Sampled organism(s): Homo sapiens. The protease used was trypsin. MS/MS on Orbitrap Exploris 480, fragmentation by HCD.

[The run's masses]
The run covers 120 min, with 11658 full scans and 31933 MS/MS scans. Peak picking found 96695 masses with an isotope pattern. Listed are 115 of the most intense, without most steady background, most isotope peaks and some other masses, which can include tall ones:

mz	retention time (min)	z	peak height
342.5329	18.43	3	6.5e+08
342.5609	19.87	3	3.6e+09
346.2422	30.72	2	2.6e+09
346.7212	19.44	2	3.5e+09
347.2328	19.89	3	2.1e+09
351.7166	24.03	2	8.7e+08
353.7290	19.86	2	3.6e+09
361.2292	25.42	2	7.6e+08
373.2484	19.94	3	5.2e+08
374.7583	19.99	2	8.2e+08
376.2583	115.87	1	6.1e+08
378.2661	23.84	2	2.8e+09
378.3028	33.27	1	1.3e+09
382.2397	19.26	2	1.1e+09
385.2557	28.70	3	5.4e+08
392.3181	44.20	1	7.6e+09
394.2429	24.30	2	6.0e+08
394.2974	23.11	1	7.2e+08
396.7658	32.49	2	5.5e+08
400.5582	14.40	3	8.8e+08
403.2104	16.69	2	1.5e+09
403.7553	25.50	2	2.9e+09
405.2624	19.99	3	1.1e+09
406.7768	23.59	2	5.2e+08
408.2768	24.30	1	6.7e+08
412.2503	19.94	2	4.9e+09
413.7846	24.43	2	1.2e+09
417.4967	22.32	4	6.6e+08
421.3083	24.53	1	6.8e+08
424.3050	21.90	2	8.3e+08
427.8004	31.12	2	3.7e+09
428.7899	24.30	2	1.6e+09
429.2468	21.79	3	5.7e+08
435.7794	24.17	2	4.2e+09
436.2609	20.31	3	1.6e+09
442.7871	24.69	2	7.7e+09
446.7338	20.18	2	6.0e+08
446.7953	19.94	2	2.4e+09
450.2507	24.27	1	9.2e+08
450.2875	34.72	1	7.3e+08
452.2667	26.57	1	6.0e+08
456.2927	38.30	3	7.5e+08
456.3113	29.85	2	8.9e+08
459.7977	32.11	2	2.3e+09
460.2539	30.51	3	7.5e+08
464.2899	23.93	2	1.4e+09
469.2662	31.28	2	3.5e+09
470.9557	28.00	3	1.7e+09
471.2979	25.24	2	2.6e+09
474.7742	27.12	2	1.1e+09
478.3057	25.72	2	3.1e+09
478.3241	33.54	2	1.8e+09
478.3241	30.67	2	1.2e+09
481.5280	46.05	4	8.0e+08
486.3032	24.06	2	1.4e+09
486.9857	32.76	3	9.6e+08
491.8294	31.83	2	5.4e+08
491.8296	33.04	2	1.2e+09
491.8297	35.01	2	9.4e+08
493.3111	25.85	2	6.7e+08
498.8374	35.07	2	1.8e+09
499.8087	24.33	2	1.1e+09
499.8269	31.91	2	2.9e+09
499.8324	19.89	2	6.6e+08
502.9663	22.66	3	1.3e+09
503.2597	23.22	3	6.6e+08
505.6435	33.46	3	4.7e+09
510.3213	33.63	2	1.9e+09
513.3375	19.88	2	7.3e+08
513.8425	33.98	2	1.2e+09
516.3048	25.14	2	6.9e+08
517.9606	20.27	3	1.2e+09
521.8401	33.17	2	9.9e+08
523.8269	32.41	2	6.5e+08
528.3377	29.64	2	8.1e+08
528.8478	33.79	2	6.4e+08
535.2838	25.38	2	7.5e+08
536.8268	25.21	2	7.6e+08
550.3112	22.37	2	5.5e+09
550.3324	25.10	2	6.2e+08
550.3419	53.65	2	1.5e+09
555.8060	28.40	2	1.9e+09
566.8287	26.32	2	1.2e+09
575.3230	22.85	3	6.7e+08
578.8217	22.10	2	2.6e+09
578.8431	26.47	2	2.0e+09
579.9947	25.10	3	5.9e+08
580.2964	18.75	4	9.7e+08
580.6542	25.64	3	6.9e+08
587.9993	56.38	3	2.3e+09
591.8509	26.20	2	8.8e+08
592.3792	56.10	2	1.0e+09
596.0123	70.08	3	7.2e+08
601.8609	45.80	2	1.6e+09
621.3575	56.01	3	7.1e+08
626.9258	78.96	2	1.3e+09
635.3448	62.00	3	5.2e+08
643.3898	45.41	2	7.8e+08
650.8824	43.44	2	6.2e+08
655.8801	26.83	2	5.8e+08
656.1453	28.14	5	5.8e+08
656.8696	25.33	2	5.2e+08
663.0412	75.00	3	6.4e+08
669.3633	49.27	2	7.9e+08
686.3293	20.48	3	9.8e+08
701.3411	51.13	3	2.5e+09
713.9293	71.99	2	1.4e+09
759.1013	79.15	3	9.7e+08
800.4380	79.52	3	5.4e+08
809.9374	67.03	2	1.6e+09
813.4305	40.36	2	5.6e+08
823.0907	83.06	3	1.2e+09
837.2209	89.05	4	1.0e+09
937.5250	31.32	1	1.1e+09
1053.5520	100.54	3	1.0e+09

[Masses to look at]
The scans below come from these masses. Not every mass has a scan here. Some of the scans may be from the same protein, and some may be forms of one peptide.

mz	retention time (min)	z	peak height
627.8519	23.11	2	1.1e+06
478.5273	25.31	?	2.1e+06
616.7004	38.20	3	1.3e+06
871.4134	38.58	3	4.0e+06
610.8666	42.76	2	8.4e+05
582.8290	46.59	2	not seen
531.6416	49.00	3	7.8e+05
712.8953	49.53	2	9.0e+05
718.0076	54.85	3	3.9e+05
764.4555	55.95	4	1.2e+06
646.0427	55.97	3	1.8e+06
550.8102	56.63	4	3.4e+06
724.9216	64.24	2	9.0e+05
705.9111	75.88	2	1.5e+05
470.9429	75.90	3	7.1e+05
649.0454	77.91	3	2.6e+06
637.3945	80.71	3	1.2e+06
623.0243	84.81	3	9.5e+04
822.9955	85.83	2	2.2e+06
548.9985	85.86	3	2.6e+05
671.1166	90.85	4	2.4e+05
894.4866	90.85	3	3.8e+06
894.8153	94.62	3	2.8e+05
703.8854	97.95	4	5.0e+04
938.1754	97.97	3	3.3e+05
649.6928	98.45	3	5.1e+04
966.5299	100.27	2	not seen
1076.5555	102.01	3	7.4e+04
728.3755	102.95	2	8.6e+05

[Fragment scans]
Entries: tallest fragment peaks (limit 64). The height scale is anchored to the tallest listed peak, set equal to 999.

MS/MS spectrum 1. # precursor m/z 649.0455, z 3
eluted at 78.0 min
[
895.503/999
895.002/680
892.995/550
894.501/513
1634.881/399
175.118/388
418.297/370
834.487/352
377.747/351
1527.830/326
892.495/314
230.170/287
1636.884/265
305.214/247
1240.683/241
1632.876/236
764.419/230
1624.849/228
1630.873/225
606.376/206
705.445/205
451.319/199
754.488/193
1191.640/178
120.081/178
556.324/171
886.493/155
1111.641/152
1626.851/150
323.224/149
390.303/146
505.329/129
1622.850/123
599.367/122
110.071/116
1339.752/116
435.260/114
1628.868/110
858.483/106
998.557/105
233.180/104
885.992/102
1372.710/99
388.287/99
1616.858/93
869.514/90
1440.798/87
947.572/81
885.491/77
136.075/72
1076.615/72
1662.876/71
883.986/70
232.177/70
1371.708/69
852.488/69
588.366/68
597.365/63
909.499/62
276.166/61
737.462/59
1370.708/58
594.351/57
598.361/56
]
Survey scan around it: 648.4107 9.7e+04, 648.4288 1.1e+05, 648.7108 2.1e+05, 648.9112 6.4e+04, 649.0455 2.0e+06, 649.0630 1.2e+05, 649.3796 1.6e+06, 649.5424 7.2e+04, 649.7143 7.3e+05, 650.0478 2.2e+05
Ion assignments: 175.118 -> y(1) | 754.488 -> y(3) | 377.747 -> y(3) 2+ | 869.514 -> y(4) | 435.260 -> y(4) 2+ | 998.557 -> y(5) | 1111.641 -> y(6) | 556.324 -> y(6) 2+ | 1240.683 -> y(7) | 1339.752 -> y(8) | 1440.798 -> y(9) | 1527.830 -> y(10) | 764.419 -> y(10) 2+ | 418.297 -> b(1) | 505.329 -> b(2) | 606.376 -> b(3) | 705.445 -> b(4) | 834.487 -> b(5) | 947.572 -> b(6) | 1076.615 -> b(7) | 1191.640 -> b(8) | 737.462 -> y(3)-NH3 | 852.488 -> y(4)-NH3 | 588.366 -> b(3)-H2O | 390.303 -> a(1) | 120.081 -> immonium F | 305.214 -> whole tag
Peptide call: (+304.21)-ISTVELEDFK(+304.21)R - very strong, 99%
Source protein: Asporin (ASPN, Q9BXN1)

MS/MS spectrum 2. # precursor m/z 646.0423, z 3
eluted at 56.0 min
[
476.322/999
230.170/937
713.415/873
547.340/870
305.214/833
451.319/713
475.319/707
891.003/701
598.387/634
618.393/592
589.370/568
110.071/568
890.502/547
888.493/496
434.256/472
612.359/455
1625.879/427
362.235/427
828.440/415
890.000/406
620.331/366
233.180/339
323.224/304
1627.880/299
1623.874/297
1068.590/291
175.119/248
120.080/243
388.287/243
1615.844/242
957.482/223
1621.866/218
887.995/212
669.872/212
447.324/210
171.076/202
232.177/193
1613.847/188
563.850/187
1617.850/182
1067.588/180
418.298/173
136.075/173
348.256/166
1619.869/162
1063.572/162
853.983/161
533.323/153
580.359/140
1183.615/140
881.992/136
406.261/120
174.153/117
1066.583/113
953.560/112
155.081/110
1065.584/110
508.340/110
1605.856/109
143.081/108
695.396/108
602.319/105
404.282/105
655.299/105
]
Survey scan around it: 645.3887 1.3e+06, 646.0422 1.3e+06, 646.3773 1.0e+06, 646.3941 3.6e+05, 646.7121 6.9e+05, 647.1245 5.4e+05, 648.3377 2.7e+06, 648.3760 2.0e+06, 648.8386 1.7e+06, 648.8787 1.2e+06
Ion assignments: 451.319 -> y(1) | 598.387 -> y(2) | 713.415 -> y(3) | 828.440 -> y(4) | 957.482 -> y(5) | 695.396 -> y(6) 2+ | 434.256 -> b(1) | 547.340 -> b(2) | 612.359 -> b(5) 2+ | 669.872 -> b(6) 2+ | 406.261 -> a(1) | 120.080 -> immonium F | 305.214 -> whole tag
Peptide call: (+304.21)-EIK(+304.21)EN(+0.98)DFK(+304.21) - very strong, 99%
Source protein: Asporin (ASPN, Q9BXN1)

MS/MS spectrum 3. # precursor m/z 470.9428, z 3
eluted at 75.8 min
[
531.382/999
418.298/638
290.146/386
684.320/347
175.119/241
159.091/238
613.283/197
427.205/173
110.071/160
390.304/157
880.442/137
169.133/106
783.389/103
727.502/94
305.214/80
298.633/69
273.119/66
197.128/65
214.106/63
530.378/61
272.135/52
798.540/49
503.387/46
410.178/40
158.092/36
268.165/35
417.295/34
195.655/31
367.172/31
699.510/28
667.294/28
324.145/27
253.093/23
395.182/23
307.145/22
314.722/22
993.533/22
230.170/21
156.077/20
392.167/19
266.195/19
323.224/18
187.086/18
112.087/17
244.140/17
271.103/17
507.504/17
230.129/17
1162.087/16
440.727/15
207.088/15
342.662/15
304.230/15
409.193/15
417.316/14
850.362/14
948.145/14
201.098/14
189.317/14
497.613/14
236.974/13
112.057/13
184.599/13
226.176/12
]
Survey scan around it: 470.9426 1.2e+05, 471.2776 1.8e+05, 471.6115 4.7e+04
Ion assignments: 175.119 -> y(1) | 290.146 -> y(2) | 427.205 -> y(3) | 214.106 -> y(3) 2+ | 613.283 -> y(4) | 307.145 -> y(4) 2+ | 684.320 -> y(5) | 342.662 -> y(5) 2+ | 783.389 -> y(6) | 880.442 -> y(7) | 440.727 -> y(7) 2+ | 993.533 -> y(8) | 418.298 -> b(1) | 531.382 -> b(2) | 727.502 -> b(4) | 798.540 -> b(5) | 158.092 -> y(1)-NH3 | 272.135 -> y(2)-H2O | 273.119 -> y(2)-NH3 | 409.193 -> y(3)-H2O | 410.178 -> y(3)-NH3 | 298.633 -> y(4)-NH3 2+ | 667.294 -> y(5)-NH3 | 390.304 -> a(1) | 503.387 -> a(2) | 699.510 -> a(4) | 169.133 -> internal PV-CO | 197.128 -> internal PV | 253.093 -> internal HN(+0.98) | 268.165 -> internal PVA | 324.145 -> internal WH | 395.182 -> internal AWH | 110.071 -> immonium H | 112.087 -> immonium R-NH3 | 159.091 -> immonium W | 305.214 -> whole tag
Peptide call: (+304.21)-ILPVAWHN(+0.98)R - very strong, 99%
Source protein: Lactadherin (MFGE8, Q08431)

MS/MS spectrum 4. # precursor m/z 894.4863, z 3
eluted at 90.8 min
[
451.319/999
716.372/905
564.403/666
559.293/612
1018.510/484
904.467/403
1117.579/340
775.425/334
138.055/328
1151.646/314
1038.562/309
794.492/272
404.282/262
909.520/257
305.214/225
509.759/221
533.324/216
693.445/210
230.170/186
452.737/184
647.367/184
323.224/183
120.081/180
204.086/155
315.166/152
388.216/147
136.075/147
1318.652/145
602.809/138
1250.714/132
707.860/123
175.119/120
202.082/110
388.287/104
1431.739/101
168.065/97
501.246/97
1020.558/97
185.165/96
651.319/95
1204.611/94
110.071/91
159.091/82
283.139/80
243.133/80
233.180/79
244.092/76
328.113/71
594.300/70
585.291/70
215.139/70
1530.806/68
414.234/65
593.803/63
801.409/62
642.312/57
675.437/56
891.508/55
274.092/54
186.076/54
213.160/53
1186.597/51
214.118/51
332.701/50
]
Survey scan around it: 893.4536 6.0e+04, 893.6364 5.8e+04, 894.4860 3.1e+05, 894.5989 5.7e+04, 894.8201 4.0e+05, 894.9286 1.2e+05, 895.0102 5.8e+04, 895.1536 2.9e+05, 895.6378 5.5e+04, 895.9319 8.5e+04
Ion assignments: 451.319 -> y(1) | 564.403 -> y(2) | 693.445 -> y(3) | 794.492 -> y(4) | 909.520 -> y(5) | 1038.562 -> y(6) | 1151.646 -> y(7) | 1250.714 -> y(8) | 404.282 -> b(1) | 533.324 -> b(2) | 647.367 -> b(3) | 775.425 -> b(4) | 904.467 -> b(5) | 1018.510 -> b(6) | 1117.579 -> b(7) | 1204.611 -> b(8) | 1318.652 -> b(9) | 1431.739 -> b(10) | 1530.806 -> b(11) | 675.437 -> y(3)-H2O | 891.508 -> y(5)-H2O | 1020.558 -> y(6)-H2O | 1186.597 -> b(8)-H2O | 185.165 -> internal LV-CO | 202.082 -> internal SN | 213.160 -> internal LV | 214.118 -> internal NV | 215.139 -> internal IE-CO | 243.133 -> internal IE | 244.092 -> internal EN | 315.166 -> internal SNL | 414.234 -> internal VSNL | 305.214 -> whole tag
Peptide call: (+304.21)-VENQENVSNLVIEDTELK(+304.21) - very strong, 99%
Source protein: Adenylyl cyclase-associated protein 1 (CAP1, Q01518)

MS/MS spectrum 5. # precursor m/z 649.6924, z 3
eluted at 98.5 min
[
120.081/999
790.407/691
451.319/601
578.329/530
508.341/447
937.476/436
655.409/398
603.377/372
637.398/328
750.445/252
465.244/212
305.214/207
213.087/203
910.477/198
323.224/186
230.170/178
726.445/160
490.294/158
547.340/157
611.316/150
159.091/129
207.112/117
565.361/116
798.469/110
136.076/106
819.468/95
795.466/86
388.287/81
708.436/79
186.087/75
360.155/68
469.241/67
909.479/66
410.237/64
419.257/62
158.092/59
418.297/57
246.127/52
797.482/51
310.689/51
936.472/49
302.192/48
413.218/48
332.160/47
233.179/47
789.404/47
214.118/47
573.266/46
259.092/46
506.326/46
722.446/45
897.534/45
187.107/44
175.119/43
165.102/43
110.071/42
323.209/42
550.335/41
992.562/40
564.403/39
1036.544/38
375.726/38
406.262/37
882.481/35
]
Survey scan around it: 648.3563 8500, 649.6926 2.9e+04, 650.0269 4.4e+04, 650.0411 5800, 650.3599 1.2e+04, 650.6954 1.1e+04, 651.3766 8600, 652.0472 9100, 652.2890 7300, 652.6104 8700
Ion assignments: 451.319 -> y(1) | 508.341 -> y(2) | 655.409 -> y(3) | 726.445 -> y(4) | 797.482 -> y(5) | 465.244 -> b(1) | 578.329 -> b(2) | 790.407 -> b(4) | 937.476 -> b(5) | 1036.544 -> b(6) | 637.398 -> y(3)-H2O | 708.436 -> y(4)-H2O | 550.335 -> a(2) | 909.479 -> a(5) | 158.092 -> internal NA-CO | 186.087 -> internal NA | 213.087 -> internal PD | 214.118 -> internal VN | 360.155 -> internal PDF | 573.266 -> internal PDFVN | 120.081 -> immonium F | 305.214 -> whole tag
Peptide call: (+304.21)-C(+57.02)IPDFVNAAFGK(+304.21) - very strong, 99%
Source protein: Netrin-1 (NTN1, O95631)

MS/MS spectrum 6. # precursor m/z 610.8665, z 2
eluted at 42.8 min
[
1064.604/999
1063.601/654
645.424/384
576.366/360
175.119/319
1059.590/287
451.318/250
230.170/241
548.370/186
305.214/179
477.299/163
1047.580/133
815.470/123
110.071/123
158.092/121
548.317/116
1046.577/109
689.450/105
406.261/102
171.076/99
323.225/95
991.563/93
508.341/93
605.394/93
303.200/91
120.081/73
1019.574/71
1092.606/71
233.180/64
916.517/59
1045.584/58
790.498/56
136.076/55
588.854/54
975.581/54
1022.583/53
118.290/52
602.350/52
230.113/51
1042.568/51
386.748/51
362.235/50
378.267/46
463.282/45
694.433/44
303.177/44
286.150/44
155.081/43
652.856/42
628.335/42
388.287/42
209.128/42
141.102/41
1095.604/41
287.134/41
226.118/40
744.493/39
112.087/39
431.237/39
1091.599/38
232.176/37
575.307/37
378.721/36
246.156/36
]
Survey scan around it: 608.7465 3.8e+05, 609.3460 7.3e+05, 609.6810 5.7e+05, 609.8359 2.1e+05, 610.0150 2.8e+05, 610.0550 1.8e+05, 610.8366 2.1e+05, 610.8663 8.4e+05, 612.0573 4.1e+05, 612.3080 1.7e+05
Ion assignments: 175.119 -> y(1) | 246.156 -> y(2) | 303.177 -> y(3) | 431.237 -> y(4) | 815.470 -> y(8) | 406.261 -> b(1) | 463.282 -> b(2) | 576.366 -> b(3) | 689.450 -> b(4) | 790.498 -> b(5) | 975.581 -> b(7) | 158.092 -> y(1)-NH3 | 286.150 -> y(3)-NH3 | 628.335 -> y(6)-NH3 | 378.267 -> a(1) | 548.370 -> a(3) | 602.350 -> prec-NH3 2+ | 287.134 -> internal TQG | 112.087 -> immonium R-NH3 | 305.214 -> whole tag
Peptide call: (+304.21)-TGIITQGAR - very strong, 99%
Source protein: Lactadherin (MFGE8, Q08431)

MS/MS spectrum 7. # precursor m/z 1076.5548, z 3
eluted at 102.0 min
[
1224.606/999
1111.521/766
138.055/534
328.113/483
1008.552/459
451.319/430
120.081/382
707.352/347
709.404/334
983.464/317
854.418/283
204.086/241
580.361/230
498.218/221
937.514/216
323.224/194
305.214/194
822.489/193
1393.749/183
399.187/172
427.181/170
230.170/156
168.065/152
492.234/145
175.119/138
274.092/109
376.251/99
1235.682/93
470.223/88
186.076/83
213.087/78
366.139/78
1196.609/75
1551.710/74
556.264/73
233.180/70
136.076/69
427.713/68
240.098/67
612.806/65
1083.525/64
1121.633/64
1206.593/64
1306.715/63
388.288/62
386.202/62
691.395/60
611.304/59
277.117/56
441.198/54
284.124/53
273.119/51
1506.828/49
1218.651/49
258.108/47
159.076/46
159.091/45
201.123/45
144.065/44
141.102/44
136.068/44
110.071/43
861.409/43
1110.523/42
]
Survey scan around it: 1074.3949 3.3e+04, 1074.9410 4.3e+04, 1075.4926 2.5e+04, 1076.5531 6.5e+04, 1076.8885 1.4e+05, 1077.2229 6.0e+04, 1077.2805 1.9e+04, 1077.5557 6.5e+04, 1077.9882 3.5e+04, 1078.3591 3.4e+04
Ion assignments: 451.319 -> y(1) | 580.361 -> y(2) | 709.404 -> y(3) | 822.489 -> y(4) | 937.514 -> y(5) | 1008.552 -> y(6) | 1121.633 -> y(7) | 1235.682 -> y(8) | 1306.715 -> y(9) | 1393.749 -> y(10) | 1506.828 -> y(11) | 376.251 -> b(1) | 707.352 -> b(4) | 854.418 -> b(5) | 983.464 -> b(6) | 1111.521 -> b(7) | 1224.606 -> b(8) | 1551.710 -> b(11) | 691.395 -> y(3)-H2O | 1218.651 -> y(8)-NH3 | 1206.593 -> b(8)-H2O | 1083.525 -> a(7) | 1196.609 -> a(8) | 159.076 -> internal SA | 201.123 -> internal IS | 213.087 -> internal PD | 240.098 -> internal EQ-H2O | 258.108 -> internal EQ | 273.119 -> internal SAN | 277.117 -> internal FE | 328.113 -> internal PDD | 386.202 -> internal ISAN | 427.181 -> internal PDDV | 441.198 -> internal LPDD | 498.218 -> internal PDDVA | 611.304 -> internal PDDVAI | 120.081 -> immonium F | 305.214 -> whole tag
Peptide call: (+304.21)-AESDFEQLPDDVAISANIADIEEK(+304.21) - very strong, 99%
Source protein: Neutrophil cytosol factor 4 (NCF4, Q15080)

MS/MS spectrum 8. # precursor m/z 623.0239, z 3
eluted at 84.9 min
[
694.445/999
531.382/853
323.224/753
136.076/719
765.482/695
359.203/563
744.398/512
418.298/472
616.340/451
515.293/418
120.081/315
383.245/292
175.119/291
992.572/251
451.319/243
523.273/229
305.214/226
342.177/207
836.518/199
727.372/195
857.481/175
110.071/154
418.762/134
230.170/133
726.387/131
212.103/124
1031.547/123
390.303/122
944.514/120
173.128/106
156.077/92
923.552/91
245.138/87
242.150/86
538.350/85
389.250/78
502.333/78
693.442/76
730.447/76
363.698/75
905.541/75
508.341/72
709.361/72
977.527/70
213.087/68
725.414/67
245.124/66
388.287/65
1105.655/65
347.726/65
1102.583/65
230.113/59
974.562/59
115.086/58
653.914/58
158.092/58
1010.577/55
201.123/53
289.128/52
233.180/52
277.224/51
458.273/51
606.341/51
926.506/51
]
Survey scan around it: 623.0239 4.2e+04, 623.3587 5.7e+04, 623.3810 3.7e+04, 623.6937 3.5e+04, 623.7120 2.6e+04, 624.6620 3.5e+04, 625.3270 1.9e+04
Ion assignments: 175.119 -> y(1) | 359.203 -> y(3) | 458.273 -> y(4) | 515.293 -> y(5) | 944.514 -> y(9) | 1031.547 -> y(10) | 1102.583 -> y(11) | 418.298 -> b(1) | 531.382 -> b(2) | 694.445 -> b(3) | 765.482 -> b(4) | 836.518 -> b(5) | 923.552 -> b(6) | 158.092 -> y(1)-NH3 | 245.124 -> y(2)-NH3 | 342.177 -> y(3)-NH3 | 926.506 -> y(9)-H2O | 905.541 -> b(6)-H2O | 390.303 -> a(1) | 212.103 -> internal AAS-H2O | 230.113 -> internal AAS | 242.150 -> internal LQ | 136.076 -> immonium Y | 305.214 -> whole tag
Peptide call: (+304.21)-LIYAASTLQSGVPSR - very strong, 99%
Source protein: Immunoglobulin kappa variable 1D-8 (IGKV1D-8, A0A087WSZ0) (or a close relative)

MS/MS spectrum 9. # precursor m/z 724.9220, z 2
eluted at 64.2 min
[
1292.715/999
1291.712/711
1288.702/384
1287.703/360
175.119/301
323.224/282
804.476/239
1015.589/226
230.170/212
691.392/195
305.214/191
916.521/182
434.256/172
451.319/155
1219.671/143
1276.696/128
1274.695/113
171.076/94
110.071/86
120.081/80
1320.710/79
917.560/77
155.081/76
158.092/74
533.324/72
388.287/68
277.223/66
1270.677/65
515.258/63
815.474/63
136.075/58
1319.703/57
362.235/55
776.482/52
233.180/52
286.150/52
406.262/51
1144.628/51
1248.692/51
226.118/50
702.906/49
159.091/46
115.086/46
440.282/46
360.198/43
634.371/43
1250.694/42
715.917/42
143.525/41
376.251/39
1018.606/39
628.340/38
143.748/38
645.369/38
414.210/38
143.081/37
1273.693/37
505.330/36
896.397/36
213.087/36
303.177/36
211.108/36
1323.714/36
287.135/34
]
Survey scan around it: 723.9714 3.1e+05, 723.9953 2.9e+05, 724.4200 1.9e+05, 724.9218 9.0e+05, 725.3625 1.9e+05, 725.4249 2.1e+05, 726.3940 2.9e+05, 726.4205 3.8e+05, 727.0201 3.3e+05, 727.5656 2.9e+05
Relative to scan 6, this peptide measures about 228.11 Da heavier. Recurring here: scan 6's y(1), y(3) and y(8). Shifted by that mass: scan 6's b(1) to 634.371 (b(3) here), b(2) to 691.392 (b(4) here), b(3) to 804.476 (b(5) here), b(4) to 917.560 (b(6) here), b(5) to 1018.606 (b(7) here).
Ion assignments: 175.119 -> y(1) | 303.177 -> y(3) | 645.369 -> y(6) | 815.474 -> y(8) | 916.521 -> y(9) | 1015.589 -> y(10) | 434.256 -> b(1) | 533.324 -> b(2) | 634.371 -> b(3) | 691.392 -> b(4) | 804.476 -> b(5) | 917.560 -> b(6) | 1018.606 -> b(7) | 158.092 -> y(1)-NH3 | 286.150 -> y(3)-NH3 | 414.210 -> y(4)-NH3 | 515.258 -> y(5)-NH3 | 628.340 -> y(6)-NH3 | 406.262 -> a(1) | 505.330 -> a(2) | 776.482 -> a(5) | 715.917 -> prec-H2O 2+ | 287.135 -> internal TQG | 305.214 -> whole tag
Peptide call: (+304.21)-EVTGIITQGAR - very strong, 99%
Source protein: Lactadherin (MFGE8, Q08431)

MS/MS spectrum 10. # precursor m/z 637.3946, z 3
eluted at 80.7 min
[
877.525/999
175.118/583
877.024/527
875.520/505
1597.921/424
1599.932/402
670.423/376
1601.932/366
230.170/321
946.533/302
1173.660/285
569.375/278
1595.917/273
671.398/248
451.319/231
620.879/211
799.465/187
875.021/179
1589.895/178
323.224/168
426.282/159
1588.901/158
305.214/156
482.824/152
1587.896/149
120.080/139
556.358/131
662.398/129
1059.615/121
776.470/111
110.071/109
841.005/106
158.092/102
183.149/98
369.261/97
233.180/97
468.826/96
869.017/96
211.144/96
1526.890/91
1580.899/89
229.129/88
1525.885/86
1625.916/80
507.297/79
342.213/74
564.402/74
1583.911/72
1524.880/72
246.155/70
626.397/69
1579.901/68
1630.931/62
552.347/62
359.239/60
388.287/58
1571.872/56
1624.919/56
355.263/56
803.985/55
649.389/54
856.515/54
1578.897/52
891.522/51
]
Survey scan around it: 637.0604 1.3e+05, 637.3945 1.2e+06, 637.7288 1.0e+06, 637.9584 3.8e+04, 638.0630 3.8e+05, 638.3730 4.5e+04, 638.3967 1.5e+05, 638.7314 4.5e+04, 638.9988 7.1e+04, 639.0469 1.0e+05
Ion assignments: 175.118 -> y(1) | 246.155 -> y(2) | 359.239 -> y(3) | 569.375 -> y(5) | 670.423 -> y(6) | 799.465 -> y(7) | 946.533 -> y(8) | 1059.615 -> y(9) | 1173.660 -> y(10) | 369.261 -> b(1) 2+ | 426.282 -> b(2) 2+ | 482.824 -> b(3) 2+ | 556.358 -> b(4) 2+ | 620.879 -> b(5) 2+ | 671.398 -> b(6) 2+ | 776.470 -> b(8) 2+ | 158.092 -> y(1)-NH3 | 229.129 -> y(2)-NH3 | 342.213 -> y(3)-NH3 | 552.347 -> y(5)-NH3 | 662.398 -> b(6)-H2O 2+ | 120.080 -> immonium F | 305.214 -> whole tag
Peptide call: (+304.21)-K(+304.21)NLFETPILAR - very strong, 99%
Source protein: Lactadherin (MFGE8, Q08431)

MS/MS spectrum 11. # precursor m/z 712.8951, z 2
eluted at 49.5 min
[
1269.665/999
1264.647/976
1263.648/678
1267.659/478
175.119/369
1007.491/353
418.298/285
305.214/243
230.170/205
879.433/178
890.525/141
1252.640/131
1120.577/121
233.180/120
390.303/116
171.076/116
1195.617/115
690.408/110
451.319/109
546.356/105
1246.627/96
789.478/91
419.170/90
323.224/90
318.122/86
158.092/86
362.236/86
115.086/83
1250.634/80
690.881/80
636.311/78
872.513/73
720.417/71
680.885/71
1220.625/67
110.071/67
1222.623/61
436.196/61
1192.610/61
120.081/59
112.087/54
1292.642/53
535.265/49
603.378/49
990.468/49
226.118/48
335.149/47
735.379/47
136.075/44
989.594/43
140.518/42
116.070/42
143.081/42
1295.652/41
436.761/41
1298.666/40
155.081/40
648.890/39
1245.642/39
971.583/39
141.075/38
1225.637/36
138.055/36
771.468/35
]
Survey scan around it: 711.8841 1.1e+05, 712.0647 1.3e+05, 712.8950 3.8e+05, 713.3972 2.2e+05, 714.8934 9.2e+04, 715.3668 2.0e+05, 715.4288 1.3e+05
Ion assignments: 175.119 -> y(1) | 335.149 -> y(2) | 436.196 -> y(3) | 535.265 -> y(4) | 636.311 -> y(5) | 735.379 -> y(6) | 879.433 -> y(8) | 1007.491 -> y(9) | 418.298 -> b(1) | 546.356 -> b(2) | 603.378 -> b(3) | 690.408 -> b(4) | 789.478 -> b(5) | 890.525 -> b(6) | 989.594 -> b(7) | 158.092 -> y(1)-NH3 | 318.122 -> y(2)-NH3 | 419.170 -> y(3)-NH3 | 990.468 -> y(9)-NH3 | 771.468 -> b(5)-H2O | 872.513 -> b(6)-H2O | 971.583 -> b(7)-H2O | 390.303 -> a(1) | 112.087 -> immonium R-NH3 | 305.214 -> whole tag
Peptide call: (+304.21)-LQGSVTVTC(+57.02)R - very strong, 99%
Source protein: Complement factor H-related protein 5 (CFHR5, Q9BXR6)

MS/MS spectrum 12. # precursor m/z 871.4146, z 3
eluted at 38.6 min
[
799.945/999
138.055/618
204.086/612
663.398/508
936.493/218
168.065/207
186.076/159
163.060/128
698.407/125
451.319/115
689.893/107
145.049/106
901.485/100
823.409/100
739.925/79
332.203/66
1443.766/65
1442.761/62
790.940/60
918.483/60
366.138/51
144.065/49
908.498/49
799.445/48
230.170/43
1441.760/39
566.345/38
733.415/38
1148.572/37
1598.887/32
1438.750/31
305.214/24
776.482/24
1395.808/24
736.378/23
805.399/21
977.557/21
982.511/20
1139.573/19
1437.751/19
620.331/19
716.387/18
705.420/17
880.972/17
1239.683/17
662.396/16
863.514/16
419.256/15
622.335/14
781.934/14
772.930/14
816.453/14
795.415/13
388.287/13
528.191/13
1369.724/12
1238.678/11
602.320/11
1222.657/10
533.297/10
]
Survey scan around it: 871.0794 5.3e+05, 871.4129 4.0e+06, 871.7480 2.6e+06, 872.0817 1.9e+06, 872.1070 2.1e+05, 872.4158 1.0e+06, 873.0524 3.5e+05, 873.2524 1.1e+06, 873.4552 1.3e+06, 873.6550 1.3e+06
Ion assignments: 451.319 -> y(1) | 566.345 -> y(2) | 663.398 -> y(3) | 332.203 -> y(3) 2+ | 776.482 -> y(4) | 863.514 -> y(5) | 977.557 -> y(6) | 419.256 -> b(1) | 533.297 -> b(2) | 620.331 -> b(3) | 733.415 -> b(4) | 602.320 -> b(3)-H2O | 716.387 -> b(4)-NH3 | 705.420 -> a(4) | 138.055 -> HexNAc fragment | 144.065 -> HexNAc fragment | 168.065 -> HexNAc-2H2O | 186.076 -> HexNAc-H2O | 204.086 -> HexNAc | 366.138 -> HexHexNAc | 528.191 -> Hex2HexNAc | 698.407 -> Y0 2+ | 799.945 -> Y1 2+ | 901.485 -> Y2 2+ | 982.511 -> Y3 2+ | 1395.808 -> Y0 | 1598.887 -> Y1 | 305.214 -> whole tag
Peptide call: (+304.21)-N(+1216.42)NSIPDK(+304.21) - strong, 90%
Source protein: Lactadherin (MFGE8, Q08431)

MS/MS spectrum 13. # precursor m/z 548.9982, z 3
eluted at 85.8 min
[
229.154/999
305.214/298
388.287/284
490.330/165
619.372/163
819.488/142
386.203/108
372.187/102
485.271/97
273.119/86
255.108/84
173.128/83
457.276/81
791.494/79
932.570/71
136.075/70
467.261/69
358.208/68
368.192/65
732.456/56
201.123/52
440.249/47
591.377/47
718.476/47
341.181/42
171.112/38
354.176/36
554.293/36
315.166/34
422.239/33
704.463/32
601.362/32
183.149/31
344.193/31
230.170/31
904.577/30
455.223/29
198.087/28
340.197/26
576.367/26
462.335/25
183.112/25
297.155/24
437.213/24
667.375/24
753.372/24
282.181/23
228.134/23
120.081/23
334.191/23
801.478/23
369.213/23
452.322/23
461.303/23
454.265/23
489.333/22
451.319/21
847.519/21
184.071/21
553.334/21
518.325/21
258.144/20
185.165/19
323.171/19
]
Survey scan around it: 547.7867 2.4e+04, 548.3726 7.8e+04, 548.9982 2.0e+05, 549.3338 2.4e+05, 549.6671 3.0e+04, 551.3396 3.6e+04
Ion assignments: 229.154 -> y(2) | 718.476 -> y(4) | 847.519 -> y(5) | 171.112 -> b(2) | 228.134 -> b(3) | 315.166 -> b(4) | 386.203 -> b(5) | 485.271 -> b(6) | 297.155 -> b(4)-H2O | 368.192 -> b(5)-H2O | 467.261 -> b(6)-H2O | 667.375 -> b(8)-H2O | 358.208 -> a(5) | 457.276 -> a(6) | 258.144 -> internal SAV | 273.119 -> internal GGSA | 601.362 -> internal EGK(+304.21)-H2O | 619.372 -> internal EGK(+304.21) | 732.456 -> internal LEGK(+304.21) | 305.214 -> whole tag
Peptide call: LGGSAVISLEGK(+304.21)PL - very strong, 99%
Source protein: Cofilin-1 (CFL1, P23528)

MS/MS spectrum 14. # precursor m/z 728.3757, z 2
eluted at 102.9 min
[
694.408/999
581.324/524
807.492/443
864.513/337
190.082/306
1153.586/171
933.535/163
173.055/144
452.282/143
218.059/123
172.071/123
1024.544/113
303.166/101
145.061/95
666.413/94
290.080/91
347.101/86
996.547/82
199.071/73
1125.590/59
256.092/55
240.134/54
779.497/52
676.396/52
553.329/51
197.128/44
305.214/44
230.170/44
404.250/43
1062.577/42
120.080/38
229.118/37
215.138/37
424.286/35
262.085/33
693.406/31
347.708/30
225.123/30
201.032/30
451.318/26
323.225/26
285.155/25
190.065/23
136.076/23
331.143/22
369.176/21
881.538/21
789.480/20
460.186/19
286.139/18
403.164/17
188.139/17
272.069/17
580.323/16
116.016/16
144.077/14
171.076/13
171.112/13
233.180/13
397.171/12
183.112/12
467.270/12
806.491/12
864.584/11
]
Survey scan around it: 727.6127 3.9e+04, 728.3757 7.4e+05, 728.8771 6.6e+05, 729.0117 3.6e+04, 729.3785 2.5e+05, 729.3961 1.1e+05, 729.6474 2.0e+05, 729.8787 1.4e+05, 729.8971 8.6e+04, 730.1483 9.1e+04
Ion assignments: 190.082 -> y(2) | 303.166 -> y(3) | 452.282 -> b(1) | 581.324 -> b(2) | 694.408 -> b(3) | 807.492 -> b(4) | 864.513 -> b(5) | 1024.544 -> b(6) | 1153.586 -> b(7) | 172.071 -> y(2)-H2O | 173.055 -> y(2)-NH3 | 285.155 -> y(3)-H2O | 286.139 -> y(3)-NH3 | 676.396 -> b(3)-H2O | 789.480 -> b(4)-H2O | 424.286 -> a(1) | 553.329 -> a(2) | 666.413 -> a(3) | 779.497 -> a(4) | 996.547 -> a(6) | 1125.590 -> a(7) | 171.112 -> internal LG | 190.065 -> internal GC(+57.02)-CO | 218.059 -> internal GC(+57.02) | 262.085 -> internal C(+57.02)E-CO | 272.069 -> internal C(+57.02)E-H2O | 290.080 -> internal C(+57.02)E | 331.143 -> internal LGC(+57.02) | 347.101 -> internal GC(+57.02)E | 403.164 -> internal C(+57.02)EL | 460.186 -> internal LGC(+57.02)E | 120.080 -> immonium F | 305.214 -> whole tag
Peptide call: (+304.21)-FELLGC(+57.02)ELNG - very strong, 99%
Source protein: Lactadherin (MFGE8, Q08431)

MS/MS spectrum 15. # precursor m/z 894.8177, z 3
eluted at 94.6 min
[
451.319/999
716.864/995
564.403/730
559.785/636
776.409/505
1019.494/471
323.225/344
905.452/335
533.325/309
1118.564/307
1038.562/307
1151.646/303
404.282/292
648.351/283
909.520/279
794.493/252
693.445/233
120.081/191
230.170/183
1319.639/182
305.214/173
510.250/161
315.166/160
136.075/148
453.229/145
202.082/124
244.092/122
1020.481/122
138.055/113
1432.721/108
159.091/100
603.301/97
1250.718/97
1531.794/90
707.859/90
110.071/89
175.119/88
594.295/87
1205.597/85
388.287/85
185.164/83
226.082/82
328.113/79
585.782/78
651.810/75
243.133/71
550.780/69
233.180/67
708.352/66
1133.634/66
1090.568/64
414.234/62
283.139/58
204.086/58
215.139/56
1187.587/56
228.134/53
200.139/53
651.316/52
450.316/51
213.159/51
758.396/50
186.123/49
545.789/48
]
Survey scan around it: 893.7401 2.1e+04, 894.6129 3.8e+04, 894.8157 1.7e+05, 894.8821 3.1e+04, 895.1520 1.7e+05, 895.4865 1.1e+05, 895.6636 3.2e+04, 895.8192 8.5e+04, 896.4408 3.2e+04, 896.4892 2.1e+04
Relative to scan 4, the neutral mass is about 0.99 Da heavier. Recurring here: that scan's y(1), y(2), y(3), y(4), y(5), y(6), y(7) and y(8). Moved by the same mass: that scan's b(3) to 648.351, b(4) to 776.409, b(5) to 905.452, b(6) to 1019.494, b(7) to 1118.564.
Ion assignments: 451.319 -> y(1) | 564.403 -> y(2) | 693.445 -> y(3) | 794.493 -> y(4) | 909.520 -> y(5) | 1038.562 -> y(6) | 1151.646 -> y(7) | 1250.718 -> y(8) | 404.282 -> b(1) | 533.325 -> b(2) | 648.351 -> b(3) | 776.409 -> b(4) | 905.452 -> b(5) | 1019.494 -> b(6) | 1118.564 -> b(7) | 1205.597 -> b(8) | 1319.639 -> b(9) | 1432.721 -> b(10) | 1531.794 -> b(11) | 1133.634 -> y(7)-H2O | 758.396 -> b(4)-H2O | 1187.587 -> b(8)-H2O | 1090.568 -> a(7) | 185.164 -> internal LV-CO | 200.139 -> internal NL-CO | 202.082 -> internal SN | 213.159 -> internal LV | 215.139 -> internal IE-CO | 228.134 -> internal NL | 243.133 -> internal IE | 244.092 -> internal N(+0.98)Q | 315.166 -> internal SNL | 414.234 -> internal VSNL | 305.214 -> whole tag
Peptide call: (+304.21)-VEN(+0.98)QENVSNLVIEDTELK(+304.21) - very strong, 98%
Source protein: Adenylyl cyclase-associated protein 1 (CAP1, Q01518)

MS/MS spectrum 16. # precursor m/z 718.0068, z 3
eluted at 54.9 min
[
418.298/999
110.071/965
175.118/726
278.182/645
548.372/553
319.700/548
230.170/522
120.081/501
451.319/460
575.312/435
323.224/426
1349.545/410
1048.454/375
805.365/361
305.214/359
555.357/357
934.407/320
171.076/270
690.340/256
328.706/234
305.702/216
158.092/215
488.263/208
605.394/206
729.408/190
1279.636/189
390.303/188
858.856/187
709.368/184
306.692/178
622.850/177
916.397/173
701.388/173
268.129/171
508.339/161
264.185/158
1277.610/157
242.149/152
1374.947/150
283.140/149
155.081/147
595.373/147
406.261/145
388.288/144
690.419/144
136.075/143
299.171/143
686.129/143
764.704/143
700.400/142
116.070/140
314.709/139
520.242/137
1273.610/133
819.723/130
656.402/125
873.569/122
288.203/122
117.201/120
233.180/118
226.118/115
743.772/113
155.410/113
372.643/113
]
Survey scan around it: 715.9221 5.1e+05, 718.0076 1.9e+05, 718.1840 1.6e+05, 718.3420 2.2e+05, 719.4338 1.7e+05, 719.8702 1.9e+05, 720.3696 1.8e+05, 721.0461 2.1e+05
Ion assignments: 175.118 -> y(1) | 575.312 -> y(5) | 690.340 -> y(6) | 805.365 -> y(7) | 934.407 -> y(8) | 1048.454 -> y(9) | 1349.545 -> y(12) | 418.298 -> b(1) | 555.357 -> b(2) | 278.182 -> b(2) 2+ | 656.402 -> b(3) | 328.706 -> b(3) 2+ | 488.263 -> b(6) 2+ | 158.092 -> y(1)-NH3 | 916.397 -> y(8)-H2O | 858.856 -> y(15)-H2O 2+ | 319.700 -> b(3)-H2O 2+ | 390.303 -> a(1) | 110.071 -> immonium H | 120.081 -> immonium F | 305.214 -> whole tag
Peptide call: (+304.21)-LHTFGDENEDDSELAR - very strong, 99%
Source protein: Netrin-1 (NTN1, O95631)

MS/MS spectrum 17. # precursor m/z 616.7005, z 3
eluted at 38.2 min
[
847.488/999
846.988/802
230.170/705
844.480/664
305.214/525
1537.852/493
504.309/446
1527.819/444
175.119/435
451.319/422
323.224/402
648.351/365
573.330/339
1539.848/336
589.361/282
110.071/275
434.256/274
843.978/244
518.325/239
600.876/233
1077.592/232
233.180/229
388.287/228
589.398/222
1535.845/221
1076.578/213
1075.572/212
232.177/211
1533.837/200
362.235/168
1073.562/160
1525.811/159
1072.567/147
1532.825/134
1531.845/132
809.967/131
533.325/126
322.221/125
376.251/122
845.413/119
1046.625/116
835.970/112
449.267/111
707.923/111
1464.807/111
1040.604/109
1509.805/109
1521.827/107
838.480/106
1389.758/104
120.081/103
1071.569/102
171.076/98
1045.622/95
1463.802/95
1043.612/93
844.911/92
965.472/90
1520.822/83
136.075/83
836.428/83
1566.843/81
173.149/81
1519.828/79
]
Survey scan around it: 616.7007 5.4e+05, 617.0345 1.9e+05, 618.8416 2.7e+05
Ion assignments: 451.319 -> y(1) | 600.876 -> y(5) 2+ | 707.923 -> y(7) 2+ | 434.256 -> b(1) | 533.325 -> b(2) | 648.351 -> b(3) | 836.428 -> b(5) | 965.472 -> b(6) | 305.214 -> whole tag
Peptide call: (+304.21)-EVDTSEK(+304.21)K(+304.21) - strong, 90%
Source protein: Nucleobindin-1 (NUCB1, Q02818)

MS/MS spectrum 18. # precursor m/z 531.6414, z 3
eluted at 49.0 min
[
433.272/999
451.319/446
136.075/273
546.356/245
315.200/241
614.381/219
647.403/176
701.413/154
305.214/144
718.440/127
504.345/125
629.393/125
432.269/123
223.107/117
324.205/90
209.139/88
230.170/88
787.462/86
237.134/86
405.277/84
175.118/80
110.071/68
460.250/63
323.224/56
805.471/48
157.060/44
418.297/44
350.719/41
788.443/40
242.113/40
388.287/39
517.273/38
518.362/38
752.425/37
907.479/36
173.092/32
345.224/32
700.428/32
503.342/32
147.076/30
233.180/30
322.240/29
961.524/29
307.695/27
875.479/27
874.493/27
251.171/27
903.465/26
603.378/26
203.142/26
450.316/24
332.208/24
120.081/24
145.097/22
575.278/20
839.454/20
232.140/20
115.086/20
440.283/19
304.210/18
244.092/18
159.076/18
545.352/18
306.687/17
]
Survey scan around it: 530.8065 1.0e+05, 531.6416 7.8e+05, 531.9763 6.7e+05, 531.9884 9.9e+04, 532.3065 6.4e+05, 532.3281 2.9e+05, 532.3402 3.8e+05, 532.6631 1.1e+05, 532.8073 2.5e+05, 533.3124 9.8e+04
Ion assignments: 451.319 -> y(1) | 614.381 -> y(2) | 307.695 -> y(2) 2+ | 701.413 -> y(3) | 788.443 -> y(4) | 875.479 -> y(5) | 433.272 -> b(1) | 546.356 -> b(2) | 647.403 -> b(3) | 718.440 -> b(4) | 805.471 -> b(5) | 629.393 -> b(3)-H2O | 700.428 -> b(4)-H2O | 787.462 -> b(5)-H2O | 874.493 -> b(6)-H2O | 961.524 -> b(7)-H2O | 405.277 -> a(1) | 518.362 -> a(2) | 145.097 -> internal TA-CO | 159.076 -> internal AS | 173.092 -> internal TA | 136.075 -> immonium Y | 305.214 -> whole tag
Peptide call: (+304.21)-QITASSSYK(+304.21) - very strong, 99%
Source protein: Lactadherin (MFGE8, Q08431)

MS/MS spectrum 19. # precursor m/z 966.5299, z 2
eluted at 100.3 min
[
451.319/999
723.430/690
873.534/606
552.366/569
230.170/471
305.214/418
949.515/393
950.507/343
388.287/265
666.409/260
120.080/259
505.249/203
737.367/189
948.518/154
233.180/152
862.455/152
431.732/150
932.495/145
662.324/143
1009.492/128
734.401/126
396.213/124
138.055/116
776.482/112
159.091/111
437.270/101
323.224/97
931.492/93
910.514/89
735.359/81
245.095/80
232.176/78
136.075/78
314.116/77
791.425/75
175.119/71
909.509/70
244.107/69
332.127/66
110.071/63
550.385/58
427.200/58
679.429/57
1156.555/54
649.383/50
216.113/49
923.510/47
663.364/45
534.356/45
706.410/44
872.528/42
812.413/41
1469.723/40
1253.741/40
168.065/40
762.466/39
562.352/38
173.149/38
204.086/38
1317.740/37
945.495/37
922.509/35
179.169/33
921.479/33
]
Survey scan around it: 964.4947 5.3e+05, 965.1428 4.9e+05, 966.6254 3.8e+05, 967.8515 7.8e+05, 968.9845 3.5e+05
Ion assignments: none made
Peptide call: no peptide assigned
Some peaks fit a peptide that may have been co-isolated: (+304.21)-GTEAAGAM(+15.99)FLEAIPM(+15.99)SIPPEVK(+304.21)/3 at m/z 967.18, with 451.319 -> y(1) | 550.385 -> y(2) | 663.364 -> b(4) | 679.429 -> y(3) | 734.401 -> b(5) | 776.482 -> y(4) | 791.425 -> b(6) | 862.455 -> b(7) | 873.534 -> y(5) | 1009.492 -> b(8) | 1156.555 -> b(9) | 1317.740 -> y(9) | 1469.723 -> b(12)

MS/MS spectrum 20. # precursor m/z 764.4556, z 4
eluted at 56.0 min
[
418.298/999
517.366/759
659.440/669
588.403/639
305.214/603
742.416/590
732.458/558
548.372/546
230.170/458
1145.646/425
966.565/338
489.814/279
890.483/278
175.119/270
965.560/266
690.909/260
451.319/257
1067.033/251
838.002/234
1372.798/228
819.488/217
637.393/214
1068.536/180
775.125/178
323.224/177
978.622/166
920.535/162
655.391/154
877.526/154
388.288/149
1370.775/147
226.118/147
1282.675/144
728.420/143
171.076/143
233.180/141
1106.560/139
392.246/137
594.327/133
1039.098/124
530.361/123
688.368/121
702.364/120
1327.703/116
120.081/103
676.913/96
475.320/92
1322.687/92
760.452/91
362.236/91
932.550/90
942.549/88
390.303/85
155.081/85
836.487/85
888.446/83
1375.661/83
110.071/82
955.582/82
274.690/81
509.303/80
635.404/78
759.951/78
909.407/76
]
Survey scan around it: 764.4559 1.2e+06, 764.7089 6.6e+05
Ion assignments: 451.319 -> y(1) | 548.372 -> y(2) | 274.690 -> y(2) 2+ | 635.404 -> y(3) | 732.458 -> y(4) | 819.488 -> y(5) | 920.535 -> y(6) | 1145.646 -> y(8) | 838.002 -> y(10) 2+ | 1039.098 -> y(14) 2+ | 392.246 -> b(1) | 978.622 -> b(4) | 489.814 -> b(4) 2+ | 655.391 -> b(7) 2+ | 690.909 -> b(8) 2+ | 955.582 -> b(10) 2+ | 637.393 -> b(10) 3+ | 775.125 -> b(14) 3+ | 836.487 -> b(16) 3+ | 530.361 -> y(2)-H2O | 759.951 -> prec-H2O 4+ | 932.550 -> internal PK(+304.21)PFSA | 120.081 -> immonium F | 305.214 -> whole tag
Peptide call: (+304.21)-SGPK(+304.21)PFSAPK(+304.21)PQTSPSPK(+304.21) - very strong, 99%
Source protein: Adenylyl cyclase-associated protein 1 (CAP1, Q01518)

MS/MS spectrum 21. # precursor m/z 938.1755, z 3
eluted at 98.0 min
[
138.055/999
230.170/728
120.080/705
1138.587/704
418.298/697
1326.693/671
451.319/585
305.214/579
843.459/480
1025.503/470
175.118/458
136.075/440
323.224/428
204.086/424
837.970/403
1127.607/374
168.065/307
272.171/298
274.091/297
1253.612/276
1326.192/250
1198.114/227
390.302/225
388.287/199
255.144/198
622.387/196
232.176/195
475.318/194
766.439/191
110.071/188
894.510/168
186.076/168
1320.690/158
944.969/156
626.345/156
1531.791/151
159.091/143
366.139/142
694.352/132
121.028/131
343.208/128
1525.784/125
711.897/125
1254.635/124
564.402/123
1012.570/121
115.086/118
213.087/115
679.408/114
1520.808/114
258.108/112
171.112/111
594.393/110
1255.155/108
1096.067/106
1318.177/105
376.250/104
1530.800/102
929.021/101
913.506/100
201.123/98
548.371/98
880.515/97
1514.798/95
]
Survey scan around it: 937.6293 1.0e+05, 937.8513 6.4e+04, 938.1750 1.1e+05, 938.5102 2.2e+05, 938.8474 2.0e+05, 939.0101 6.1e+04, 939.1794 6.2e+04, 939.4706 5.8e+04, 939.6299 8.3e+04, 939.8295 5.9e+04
Ion assignments: 175.118 -> y(1) | 272.171 -> y(2) | 343.208 -> y(3) | 694.352 -> y(6) | 1025.503 -> y(9) | 1138.587 -> y(10) | 1253.612 -> y(11) | 843.459 -> y(12) 2+ | 1096.067 -> y(17) 2+ | 1198.114 -> y(19) 2+ | 418.298 -> b(1) | 475.318 -> b(2) | 622.387 -> b(3) | 679.408 -> b(4) | 766.439 -> b(5) | 913.506 -> b(6) | 1012.570 -> b(7) | 1127.607 -> b(8) | 837.970 -> b(10) 2+ | 894.510 -> b(11) 2+ | 255.144 -> y(2)-NH3 | 929.021 -> b(12)-H2O 2+ | 390.302 -> a(1) | 594.393 -> a(3) | 201.123 -> internal IS | 120.080 -> immonium F | 136.075 -> immonium Y | 305.214 -> whole tag
Peptide call: (+304.21)-LGFGSFVDK(+304.21)DISPFSYTAPR - very strong, 99%
Source protein: Integrin beta-5 (ITGB5, P18084)

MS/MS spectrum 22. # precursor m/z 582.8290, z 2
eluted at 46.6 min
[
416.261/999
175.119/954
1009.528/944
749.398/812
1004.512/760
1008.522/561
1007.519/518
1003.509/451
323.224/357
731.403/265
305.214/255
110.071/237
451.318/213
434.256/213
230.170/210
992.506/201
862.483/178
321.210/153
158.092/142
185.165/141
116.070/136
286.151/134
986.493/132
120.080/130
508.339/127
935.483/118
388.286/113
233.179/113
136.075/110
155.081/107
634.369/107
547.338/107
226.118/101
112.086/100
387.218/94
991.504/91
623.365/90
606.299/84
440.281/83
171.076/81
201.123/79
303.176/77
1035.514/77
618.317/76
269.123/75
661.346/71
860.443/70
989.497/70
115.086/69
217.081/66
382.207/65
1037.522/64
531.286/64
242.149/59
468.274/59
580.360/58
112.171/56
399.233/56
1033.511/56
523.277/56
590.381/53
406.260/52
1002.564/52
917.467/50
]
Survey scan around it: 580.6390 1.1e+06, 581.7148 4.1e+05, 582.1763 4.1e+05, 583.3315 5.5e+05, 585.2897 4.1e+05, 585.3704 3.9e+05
Ion assignments: 175.119 -> y(1) | 303.176 -> y(2) | 416.261 -> y(3) | 531.286 -> y(4) | 618.317 -> y(5) | 731.403 -> y(6) | 434.256 -> b(1) | 547.338 -> b(2) | 634.369 -> b(3) | 749.398 -> b(4) | 862.483 -> b(5) | 158.092 -> y(1)-NH3 | 286.151 -> y(2)-NH3 | 399.233 -> y(3)-NH3 | 406.260 -> a(1) | 112.086 -> immonium R-NH3 | 305.214 -> whole tag
Peptide call: (+304.21)-ELSDLQR - weak, 45%; alternatively (+304.21)-EISDIQR - weak, 45%
Source protein: Ubiquitin-conjugating enzyme E2 D1 (UBE2D1, P51668) (or a close relative)

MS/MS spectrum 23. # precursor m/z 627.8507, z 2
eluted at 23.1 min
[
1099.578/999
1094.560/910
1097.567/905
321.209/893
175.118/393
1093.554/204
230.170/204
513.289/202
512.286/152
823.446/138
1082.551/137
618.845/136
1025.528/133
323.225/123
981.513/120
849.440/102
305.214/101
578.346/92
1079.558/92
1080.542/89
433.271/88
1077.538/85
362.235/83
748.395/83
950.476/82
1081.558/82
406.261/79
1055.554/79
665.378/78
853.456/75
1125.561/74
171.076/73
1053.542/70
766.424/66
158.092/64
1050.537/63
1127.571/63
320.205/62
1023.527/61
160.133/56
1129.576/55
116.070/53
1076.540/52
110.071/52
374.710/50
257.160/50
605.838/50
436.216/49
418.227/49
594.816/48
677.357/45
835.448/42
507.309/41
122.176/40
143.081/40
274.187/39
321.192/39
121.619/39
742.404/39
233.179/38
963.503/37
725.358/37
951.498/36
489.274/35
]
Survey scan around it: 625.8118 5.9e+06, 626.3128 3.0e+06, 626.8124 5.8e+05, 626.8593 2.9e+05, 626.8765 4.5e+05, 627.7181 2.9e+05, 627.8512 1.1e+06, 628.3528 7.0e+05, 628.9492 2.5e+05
Ion assignments: 175.118 -> y(1) | 274.187 -> y(2) | 489.274 -> y(4) | 677.357 -> y(6) | 748.395 -> y(7) | 849.440 -> y(8) | 406.261 -> b(1) | 507.309 -> b(2) | 578.346 -> b(3) | 665.378 -> b(4) | 766.424 -> b(5) | 853.456 -> b(6) | 981.513 -> b(7) | 158.092 -> y(1)-NH3 | 257.160 -> y(2)-NH3 | 835.448 -> b(6)-H2O | 963.503 -> b(7)-H2O | 618.845 -> prec-H2O 2+ | 305.214 -> whole tag
Peptide call: (+304.21)-TTASTSQVR - very strong, 99%
Source protein: Ferritin heavy chain (FTH1, P02794)

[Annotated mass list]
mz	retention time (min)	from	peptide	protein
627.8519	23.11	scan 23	(+304.21)-TTASTSQVR	FTH1
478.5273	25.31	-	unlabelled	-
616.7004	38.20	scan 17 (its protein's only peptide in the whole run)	(+304.21)-EVDTSEK(+304.21)K(+304.21)	NUCB1 (rests on one peptide)
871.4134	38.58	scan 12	(+304.21)-N(+1216.42)NSIPDK(+304.21)	MFGE8
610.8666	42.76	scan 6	(+304.21)-TGIITQGAR	MFGE8
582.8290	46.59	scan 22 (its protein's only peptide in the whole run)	(+304.21)-ELSDLQR (I or L uncertain)	UBE2D1 (or a close relative) (rests on one peptide)
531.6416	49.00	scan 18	(+304.21)-QITASSSYK(+304.21)	MFGE8
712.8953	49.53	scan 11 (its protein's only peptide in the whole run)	(+304.21)-LQGSVTVTC(+57.02)R	CFHR5 (rests on one peptide)
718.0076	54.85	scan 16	(+304.21)-LHTFGDENEDDSELAR	NTN1
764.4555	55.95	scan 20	(+304.21)-SGPK(+304.21)PFSAPK(+304.21)PQTSPSPK(+304.21)	CAP1
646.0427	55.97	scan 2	(+304.21)-EIK(+304.21)EN(+0.98)DFK(+304.21)	ASPN
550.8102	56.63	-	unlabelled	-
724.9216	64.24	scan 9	(+304.21)-EVTGIITQGAR	MFGE8
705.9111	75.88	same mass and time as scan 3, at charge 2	(+304.21)-ILPVAWHN(+0.98)R	MFGE8
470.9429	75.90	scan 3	(+304.21)-ILPVAWHN(+0.98)R	MFGE8
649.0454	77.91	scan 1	(+304.21)-ISTVELEDFK(+304.21)R	ASPN
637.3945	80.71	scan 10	(+304.21)-K(+304.21)NLFETPILAR	MFGE8
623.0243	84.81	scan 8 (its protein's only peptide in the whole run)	(+304.21)-LIYAASTLQSGVPSR	IGKV1D-8 (or a close relative) (rests on one peptide)
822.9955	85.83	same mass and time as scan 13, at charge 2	LGGSAVISLEGK(+304.21)PL	CFL1
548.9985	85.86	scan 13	LGGSAVISLEGK(+304.21)PL	CFL1
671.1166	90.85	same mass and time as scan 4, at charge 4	(+304.21)-VENQENVSNLVIEDTELK(+304.21)	CAP1
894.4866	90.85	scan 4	(+304.21)-VENQENVSNLVIEDTELK(+304.21)	CAP1
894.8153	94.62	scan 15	(+304.21)-VEN(+0.98)QENVSNLVIEDTELK(+304.21)	CAP1
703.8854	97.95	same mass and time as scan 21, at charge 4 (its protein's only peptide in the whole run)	(+304.21)-LGFGSFVDK(+304.21)DISPFSYTAPR	ITGB5 (rests on one peptide)
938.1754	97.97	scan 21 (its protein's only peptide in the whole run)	(+304.21)-LGFGSFVDK(+304.21)DISPFSYTAPR	ITGB5 (rests on one peptide)
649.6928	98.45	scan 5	(+304.21)-C(+57.02)IPDFVNAAFGK(+304.21)	NTN1
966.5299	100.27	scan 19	unlabelled	-
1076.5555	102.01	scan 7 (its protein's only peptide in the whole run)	(+304.21)-AESDFEQLPDDVAISANIADIEEK(+304.21)	NCF4 (rests on one peptide)
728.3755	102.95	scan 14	(+304.21)-FELLGC(+57.02)ELNG	MFGE8

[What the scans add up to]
- Scans 1 and 2: 2 peptides of Asporin (ASPN, Q9BXN1). These scans cover residues 116-123 and 253-263 of its 380 residues.
- Scans 3, 6, 9, 10, 12, 14 and 18: 7 peptides of Lactadherin (MFGE8, Q08431). These scans cover residues 220-229, 238-253, 298-308, 355-365 and 369-377 of its 387 residues.
- Scans 4, 15 and 20: 2 peptides of Adenylyl cyclase-associated protein 1 (CAP1, Q01518). These scans cover residues 295-312 and 331-348 of its 475 residues.
- Scans 5 and 16: 2 peptides of Netrin-1 (NTN1, O95631). These scans cover residues 51-62 and 254-269 of its 604 residues.